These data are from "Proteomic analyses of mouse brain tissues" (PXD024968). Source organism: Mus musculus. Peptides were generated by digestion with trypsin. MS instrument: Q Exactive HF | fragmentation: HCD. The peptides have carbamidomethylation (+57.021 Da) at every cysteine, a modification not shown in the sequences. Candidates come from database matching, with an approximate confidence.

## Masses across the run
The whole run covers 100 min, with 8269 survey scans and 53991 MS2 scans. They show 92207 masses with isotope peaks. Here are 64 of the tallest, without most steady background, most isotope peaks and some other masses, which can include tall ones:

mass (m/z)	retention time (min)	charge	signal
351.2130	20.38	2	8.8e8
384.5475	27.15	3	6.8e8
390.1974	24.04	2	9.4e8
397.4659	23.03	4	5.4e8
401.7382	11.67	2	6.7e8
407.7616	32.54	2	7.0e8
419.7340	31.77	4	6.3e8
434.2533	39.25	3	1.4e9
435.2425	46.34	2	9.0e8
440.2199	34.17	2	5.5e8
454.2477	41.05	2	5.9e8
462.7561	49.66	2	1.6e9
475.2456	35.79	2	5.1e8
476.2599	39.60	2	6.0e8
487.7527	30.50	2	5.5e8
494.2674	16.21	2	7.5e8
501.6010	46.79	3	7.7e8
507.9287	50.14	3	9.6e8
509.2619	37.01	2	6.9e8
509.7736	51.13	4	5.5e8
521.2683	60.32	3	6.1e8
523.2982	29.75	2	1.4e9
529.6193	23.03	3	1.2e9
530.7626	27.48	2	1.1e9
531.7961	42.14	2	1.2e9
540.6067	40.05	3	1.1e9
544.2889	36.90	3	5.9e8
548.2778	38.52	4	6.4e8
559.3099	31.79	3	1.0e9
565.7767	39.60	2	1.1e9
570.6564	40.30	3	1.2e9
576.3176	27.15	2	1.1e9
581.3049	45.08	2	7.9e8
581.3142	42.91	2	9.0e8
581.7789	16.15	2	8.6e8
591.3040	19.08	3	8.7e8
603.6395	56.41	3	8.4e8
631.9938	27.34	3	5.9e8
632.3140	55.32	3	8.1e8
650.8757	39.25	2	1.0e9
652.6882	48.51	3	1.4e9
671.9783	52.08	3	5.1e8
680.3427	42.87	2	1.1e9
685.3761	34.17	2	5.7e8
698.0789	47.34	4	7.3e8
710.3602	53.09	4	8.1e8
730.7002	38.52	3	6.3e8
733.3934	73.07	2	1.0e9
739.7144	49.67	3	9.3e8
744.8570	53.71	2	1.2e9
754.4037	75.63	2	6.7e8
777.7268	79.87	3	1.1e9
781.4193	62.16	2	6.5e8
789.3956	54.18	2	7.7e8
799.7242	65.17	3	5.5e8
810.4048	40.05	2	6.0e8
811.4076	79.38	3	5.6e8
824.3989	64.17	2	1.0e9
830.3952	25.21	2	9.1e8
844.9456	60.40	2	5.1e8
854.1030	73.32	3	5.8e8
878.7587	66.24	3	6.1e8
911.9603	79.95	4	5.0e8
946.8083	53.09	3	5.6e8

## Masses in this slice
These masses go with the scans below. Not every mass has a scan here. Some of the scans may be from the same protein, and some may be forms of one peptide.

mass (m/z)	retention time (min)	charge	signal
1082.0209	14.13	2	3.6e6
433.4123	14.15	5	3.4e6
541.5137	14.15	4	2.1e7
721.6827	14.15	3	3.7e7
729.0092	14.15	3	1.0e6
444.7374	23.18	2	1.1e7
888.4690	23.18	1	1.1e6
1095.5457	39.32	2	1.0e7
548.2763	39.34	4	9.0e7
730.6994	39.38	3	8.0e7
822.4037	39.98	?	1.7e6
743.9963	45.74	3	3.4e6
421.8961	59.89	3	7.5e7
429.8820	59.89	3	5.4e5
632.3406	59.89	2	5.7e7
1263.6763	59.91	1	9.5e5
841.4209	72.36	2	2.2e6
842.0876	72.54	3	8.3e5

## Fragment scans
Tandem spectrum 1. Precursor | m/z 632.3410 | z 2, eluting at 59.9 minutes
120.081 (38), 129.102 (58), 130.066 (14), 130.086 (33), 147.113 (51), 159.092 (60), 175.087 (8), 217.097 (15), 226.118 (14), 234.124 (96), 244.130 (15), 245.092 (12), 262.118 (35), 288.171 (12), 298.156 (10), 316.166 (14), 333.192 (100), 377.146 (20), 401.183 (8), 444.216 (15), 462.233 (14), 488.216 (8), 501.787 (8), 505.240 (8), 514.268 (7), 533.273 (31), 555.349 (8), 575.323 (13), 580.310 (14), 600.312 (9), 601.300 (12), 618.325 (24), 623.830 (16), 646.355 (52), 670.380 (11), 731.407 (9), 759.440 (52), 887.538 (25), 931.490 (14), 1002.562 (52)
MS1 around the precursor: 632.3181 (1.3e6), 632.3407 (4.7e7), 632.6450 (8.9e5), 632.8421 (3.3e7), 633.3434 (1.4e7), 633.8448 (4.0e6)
Fragment annotation: 120.081 (imm. F), 129.102 (y_1-18), 130.086 (y_1-17), 147.113 (y_1), 159.092 (imm. W), 234.124 (a_2), 244.130 (internal-DK), 245.092 (b_2-17), 262.118 (b_2), 316.166 (y_2-17), 333.192 (y_2), 377.146 (b_3), 462.233 (y_3), 488.216 (b_4-17), 501.787 (y_8(2+)), 505.240 (b_4), 533.273 (y_4), 575.323 (y_9(2+)), 600.312 (b_5-18), 601.300 (b_5-17), 618.325 (b_5), 623.830 (prec-17(2+)), 646.355 (y_5), 731.407 (b_6), 759.440 (y_6), 887.538 (y_7), 931.490 (b_8), 1002.562 (y_8)
Shortlist:
- NFDKILAEWK (confident)

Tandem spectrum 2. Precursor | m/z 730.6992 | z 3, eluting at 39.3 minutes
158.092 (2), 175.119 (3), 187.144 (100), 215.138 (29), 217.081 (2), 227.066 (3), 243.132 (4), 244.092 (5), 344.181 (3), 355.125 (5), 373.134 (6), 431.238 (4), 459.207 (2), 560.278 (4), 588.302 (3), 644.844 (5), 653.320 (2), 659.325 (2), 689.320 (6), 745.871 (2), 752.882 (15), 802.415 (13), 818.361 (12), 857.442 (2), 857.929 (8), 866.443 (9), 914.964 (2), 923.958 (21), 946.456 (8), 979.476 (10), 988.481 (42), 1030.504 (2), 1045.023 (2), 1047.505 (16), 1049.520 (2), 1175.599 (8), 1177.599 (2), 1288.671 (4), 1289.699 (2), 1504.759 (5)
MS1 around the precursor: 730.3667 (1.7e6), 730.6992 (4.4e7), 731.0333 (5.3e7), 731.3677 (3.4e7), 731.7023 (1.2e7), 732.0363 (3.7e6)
Fragment annotation: 158.092 (y_1-17), 175.119 (y_1), 187.144 (a_2), 215.138 (b_2), 217.081 (internal-SE), 243.132 (internal-LE), 244.092 (internal-DQ), 344.181 (b_3), 355.125 (internal-EDQ-18), 373.134 (internal-EDQ), 431.238 (y_3), 459.207 (b_4), 560.278 (y_4), 588.302 (y_9(2+)), 644.844 (y_10(2+)), 659.325 (y_16(3+)), 689.320 (y_5), 752.882 (y_12(2+)), 802.415 (y_13(2+)), 818.361 (y_6), 857.442 (y_14-18(2+)), 857.929 (y_14-17(2+)), 866.443 (y_14(2+)), 923.958 (y_15(2+)), 946.456 (y_7), 979.476 (y_16-18(2+)), 988.481 (y_16(2+)), 1045.023 (y_17(2+)), 1047.505 (y_8), 1175.599 (y_9), 1288.671 (y_10), 1504.759 (y_12)
Shortlist:
- TLEDQVSELKTKEEEQQR (confident)

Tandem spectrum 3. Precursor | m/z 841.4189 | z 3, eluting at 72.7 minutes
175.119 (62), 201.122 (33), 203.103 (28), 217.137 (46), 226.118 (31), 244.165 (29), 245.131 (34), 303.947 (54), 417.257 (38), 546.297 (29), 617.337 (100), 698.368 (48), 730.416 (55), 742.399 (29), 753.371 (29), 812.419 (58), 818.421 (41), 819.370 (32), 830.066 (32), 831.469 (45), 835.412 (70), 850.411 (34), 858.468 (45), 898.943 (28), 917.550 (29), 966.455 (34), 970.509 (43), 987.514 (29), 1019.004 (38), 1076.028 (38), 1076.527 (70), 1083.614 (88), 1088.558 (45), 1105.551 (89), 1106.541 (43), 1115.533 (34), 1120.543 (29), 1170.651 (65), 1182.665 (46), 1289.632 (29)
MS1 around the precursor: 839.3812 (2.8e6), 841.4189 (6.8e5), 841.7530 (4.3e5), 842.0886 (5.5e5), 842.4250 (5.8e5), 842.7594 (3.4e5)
Fragment annotation: 175.119 (y_1), 417.257 (y_4), 546.297 (y_5), 617.337 (y_6), 730.416 (y_7), 835.412 (prec-18(3+)), 858.468 (y_8), 970.509 (y_9-17), 987.514 (y_9), 1019.004 (y_18(2+)), 1076.028 (y_19(2+)), 1076.527 (y_19(2+) isotope), 1088.558 (y_10)
Shortlist:
- ENKNLQQEISDLTEQIAEGGKR with a sodium ion in place of a proton (+21.982 Da) (unlocalised) (possible)

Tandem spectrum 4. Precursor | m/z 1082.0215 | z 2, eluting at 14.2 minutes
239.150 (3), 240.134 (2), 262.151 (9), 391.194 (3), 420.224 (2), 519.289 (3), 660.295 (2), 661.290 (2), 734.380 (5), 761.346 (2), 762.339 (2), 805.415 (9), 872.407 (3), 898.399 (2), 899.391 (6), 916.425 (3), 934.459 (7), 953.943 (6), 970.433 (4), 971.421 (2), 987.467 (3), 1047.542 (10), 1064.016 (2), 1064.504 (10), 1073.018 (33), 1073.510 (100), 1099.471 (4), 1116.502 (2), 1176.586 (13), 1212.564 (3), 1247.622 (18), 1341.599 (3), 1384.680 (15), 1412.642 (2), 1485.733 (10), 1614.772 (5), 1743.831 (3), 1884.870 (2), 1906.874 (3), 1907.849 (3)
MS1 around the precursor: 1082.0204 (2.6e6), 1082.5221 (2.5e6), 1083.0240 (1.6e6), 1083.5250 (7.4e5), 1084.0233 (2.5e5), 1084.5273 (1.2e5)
Fragment annotation: 239.150 (b_2-18), 240.134 (b_2-17), 262.151 (y_2), 391.194 (y_3), 420.224 (b_3), 519.289 (y_4), 660.295 (b_5-18), 734.380 (y_6), 761.346 (b_6-18), 805.415 (y_7), 872.407 (y_15(2+)), 898.399 (b_7-18), 899.391 (b_7-17), 934.459 (y_8), 953.943 (y_16(2+)), 970.433 (b_8-17), 1047.542 (y_9), 1073.018 (prec-18(2+)), 1073.510 (prec-17(2+)), 1099.471 (b_9-17), 1116.502 (b_9), 1176.586 (y_10), 1212.564 (b_10-17), 1247.622 (y_11), 1341.599 (b_11-17), 1384.680 (y_12), 1412.642 (b_12-17), 1485.733 (y_13), 1614.772 (y_14), 1884.870 (b_16-17), 1906.874 (y_16)
Shortlist:
- QKYEETHAELEASQKESR (confident)

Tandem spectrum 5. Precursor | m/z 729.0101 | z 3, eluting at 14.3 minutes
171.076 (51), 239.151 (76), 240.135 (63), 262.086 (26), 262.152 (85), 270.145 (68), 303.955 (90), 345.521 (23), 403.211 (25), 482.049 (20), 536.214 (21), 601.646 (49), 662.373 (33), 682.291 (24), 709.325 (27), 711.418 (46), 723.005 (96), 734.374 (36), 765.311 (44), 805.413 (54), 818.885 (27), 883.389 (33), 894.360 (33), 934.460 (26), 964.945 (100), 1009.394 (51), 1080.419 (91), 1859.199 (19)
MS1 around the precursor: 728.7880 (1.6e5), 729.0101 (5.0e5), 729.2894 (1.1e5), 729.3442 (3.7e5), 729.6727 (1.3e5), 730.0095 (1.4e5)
Fragment annotation: 239.151 (b_2-18), 240.135 (b_2-17), 262.152 (y_2), 403.211 (y_7(2+)), 682.291 (b_5-18), 723.005 (prec-18(3+)), 734.374 (y_6), 805.413 (y_7), 818.885 (y_14(2+)), 883.389 (y_15(2+)), 934.460 (y_8), 964.945 (y_16(2+))
Shortlist:
- QKYEETHAELEASQKESR plus a sodium ion in place of a proton (+21.982 Da), site not determined (possible)

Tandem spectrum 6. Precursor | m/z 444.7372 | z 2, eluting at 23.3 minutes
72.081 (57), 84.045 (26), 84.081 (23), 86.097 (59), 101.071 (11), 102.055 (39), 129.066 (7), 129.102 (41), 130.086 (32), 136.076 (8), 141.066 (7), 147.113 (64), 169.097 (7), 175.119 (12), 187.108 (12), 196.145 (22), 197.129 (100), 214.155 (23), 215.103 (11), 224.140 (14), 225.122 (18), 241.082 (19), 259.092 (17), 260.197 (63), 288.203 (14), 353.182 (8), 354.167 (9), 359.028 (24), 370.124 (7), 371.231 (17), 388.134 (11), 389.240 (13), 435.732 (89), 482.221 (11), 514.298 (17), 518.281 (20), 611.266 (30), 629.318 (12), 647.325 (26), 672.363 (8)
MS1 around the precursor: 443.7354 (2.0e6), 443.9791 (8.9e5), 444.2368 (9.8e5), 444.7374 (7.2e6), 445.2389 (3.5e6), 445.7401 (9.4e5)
Fragment annotation: 84.045 (imm. E-18), 84.081 (imm. K-17), 86.097 (imm. L/I), 101.071 (a_1), 102.055 (imm. E), 129.102 (y_1-18), 130.086 (y_1-17), 147.113 (y_1), 214.155 (a_2), 224.140 (b_2-18), 225.122 (b_2-17), 241.082 (internal-EE-18), 259.092 (internal-EE), 260.197 (y_2), 353.182 (b_3-18), 354.167 (b_3-17), 370.124 (internal-EEE-18), 371.231 (y_3-18), 388.134 (internal-EEE), 389.240 (y_3), 435.732 (prec-18(2+)), 482.221 (b_4-18), 518.281 (y_4), 611.266 (b_5-18), 629.318 (y_5-18), 647.325 (y_5)
Shortlist:
- QLEEEIK (probable)
- QIEEEIK (unlikely)
I/L variants: identical fragment masses.

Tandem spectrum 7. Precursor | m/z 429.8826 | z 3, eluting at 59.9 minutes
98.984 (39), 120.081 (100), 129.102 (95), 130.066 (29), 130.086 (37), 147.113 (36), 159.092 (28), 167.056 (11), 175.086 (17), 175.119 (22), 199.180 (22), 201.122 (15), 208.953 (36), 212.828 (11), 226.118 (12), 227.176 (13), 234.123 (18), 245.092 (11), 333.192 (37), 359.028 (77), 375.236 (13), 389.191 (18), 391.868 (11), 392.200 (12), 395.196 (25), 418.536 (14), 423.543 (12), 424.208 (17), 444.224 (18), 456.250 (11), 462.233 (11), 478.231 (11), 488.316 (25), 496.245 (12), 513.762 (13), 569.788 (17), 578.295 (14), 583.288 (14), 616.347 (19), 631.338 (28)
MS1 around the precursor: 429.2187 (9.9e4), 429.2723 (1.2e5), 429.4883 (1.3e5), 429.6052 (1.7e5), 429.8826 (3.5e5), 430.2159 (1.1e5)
Compared with scan 1, the neutral mass is about 23.96 Da heavier. Shared peaks include scan 1's y_1 and y_2. Moved by the same mass, divided by the ion's charge: scan 1's y_8(2+) to 513.762.
Fragment annotation: 120.081 (imm. F), 129.102 (y_1-18), 130.086 (y_1-17), 147.113 (y_1), 159.092 (imm. W), 234.123 (a_2), 245.092 (b_2-17), 333.192 (y_2), 391.868 (y_9(3+)), 392.200 (y_6(2+)), 424.208 (prec-17(3+)), 456.250 (y_7(2+)), 478.231 (b_8(2+)), 513.762 (y_8(2+)), 578.295 (y_9-18(2+))
Shortlist:
- NFDKILAEWK and an aluminium ion in place of three protons (+23.958 Da), position not fixed by the fragments (probable)

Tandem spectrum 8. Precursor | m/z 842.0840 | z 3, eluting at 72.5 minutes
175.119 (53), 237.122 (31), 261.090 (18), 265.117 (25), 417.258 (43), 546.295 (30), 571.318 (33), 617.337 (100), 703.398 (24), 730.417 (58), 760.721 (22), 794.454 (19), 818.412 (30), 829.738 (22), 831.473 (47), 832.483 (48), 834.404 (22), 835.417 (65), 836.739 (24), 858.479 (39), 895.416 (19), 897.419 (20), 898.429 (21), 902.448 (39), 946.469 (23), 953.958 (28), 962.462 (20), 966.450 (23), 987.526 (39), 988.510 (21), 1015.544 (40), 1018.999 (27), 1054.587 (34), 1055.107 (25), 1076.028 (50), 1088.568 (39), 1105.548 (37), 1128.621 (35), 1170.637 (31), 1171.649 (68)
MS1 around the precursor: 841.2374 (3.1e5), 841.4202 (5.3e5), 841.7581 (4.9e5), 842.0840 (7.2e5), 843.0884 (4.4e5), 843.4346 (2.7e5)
Fragment annotation: 175.119 (y_1), 417.258 (y_4), 546.295 (y_5), 617.337 (y_6), 730.417 (y_7), 835.417 (y_15(2+)), 858.479 (y_8), 987.526 (y_9), 1088.568 (y_10)
Shortlist:
- ENKNLQQEISDLTEQIAEGGKR with an aluminium ion in place of three protons (+23.958 Da) (unlocalised) (possible)

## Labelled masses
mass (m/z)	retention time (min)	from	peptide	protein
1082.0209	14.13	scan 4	QKYEETHAELEASQKESR	Myh1
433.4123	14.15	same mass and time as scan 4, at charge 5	QKYEETHAELEASQKESR	Myh1
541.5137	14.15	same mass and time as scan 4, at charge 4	QKYEETHAELEASQKESR	Myh1
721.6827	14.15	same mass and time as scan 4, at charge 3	QKYEETHAELEASQKESR	Myh1
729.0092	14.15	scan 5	QKYEETHAELEASQKESR with a sodium ion in place of a proton (+21.982 Da) (unlocalised) (only a guess)	Myh1, if the peptide is right
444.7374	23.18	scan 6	QLEEEIK	Myh1 (or a close relative)
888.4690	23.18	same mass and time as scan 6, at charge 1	QLEEEIK	Myh1 (or a close relative)
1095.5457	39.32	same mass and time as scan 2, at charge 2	TLEDQVSELKTKEEEQQR	Myh1
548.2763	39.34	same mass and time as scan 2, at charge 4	TLEDQVSELKTKEEEQQR	Myh1
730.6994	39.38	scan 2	TLEDQVSELKTKEEEQQR	Myh1
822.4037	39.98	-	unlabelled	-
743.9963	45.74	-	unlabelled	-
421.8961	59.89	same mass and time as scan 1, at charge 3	NFDKILAEWK	Myh1 (or a close relative)
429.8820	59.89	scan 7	NFDKILAEWK plus an aluminium ion in place of three protons (+23.958 Da), site not determined	Myh1 (or a close relative)
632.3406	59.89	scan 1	NFDKILAEWK	Myh1 (or a close relative)
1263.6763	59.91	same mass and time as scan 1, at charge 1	NFDKILAEWK	Myh1 (or a close relative)
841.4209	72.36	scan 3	ENKNLQQEISDLTEQIAEGGKR and a sodium ion in place of a proton (+21.982 Da), position not fixed by the fragments (only a guess)	Myh1 (or a close relative), if the peptide is right
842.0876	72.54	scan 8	ENKNLQQEISDLTEQIAEGGKR and an aluminium ion in place of three protons (+23.958 Da), position not fixed by the fragments (only a guess)	Myh1 (or a close relative), if the peptide is right

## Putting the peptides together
- Scans 1, 2, 4, 6 and 7: 4 peptides of Myosin-1 (Myh1, Q5SX40). These scans cover residues 1258-1275, 1325-1331 and 1455-1482 of its 1942 residues. 2 of the peptides could also come from a close relative. Scans 3, 5 and 8 may belong here too.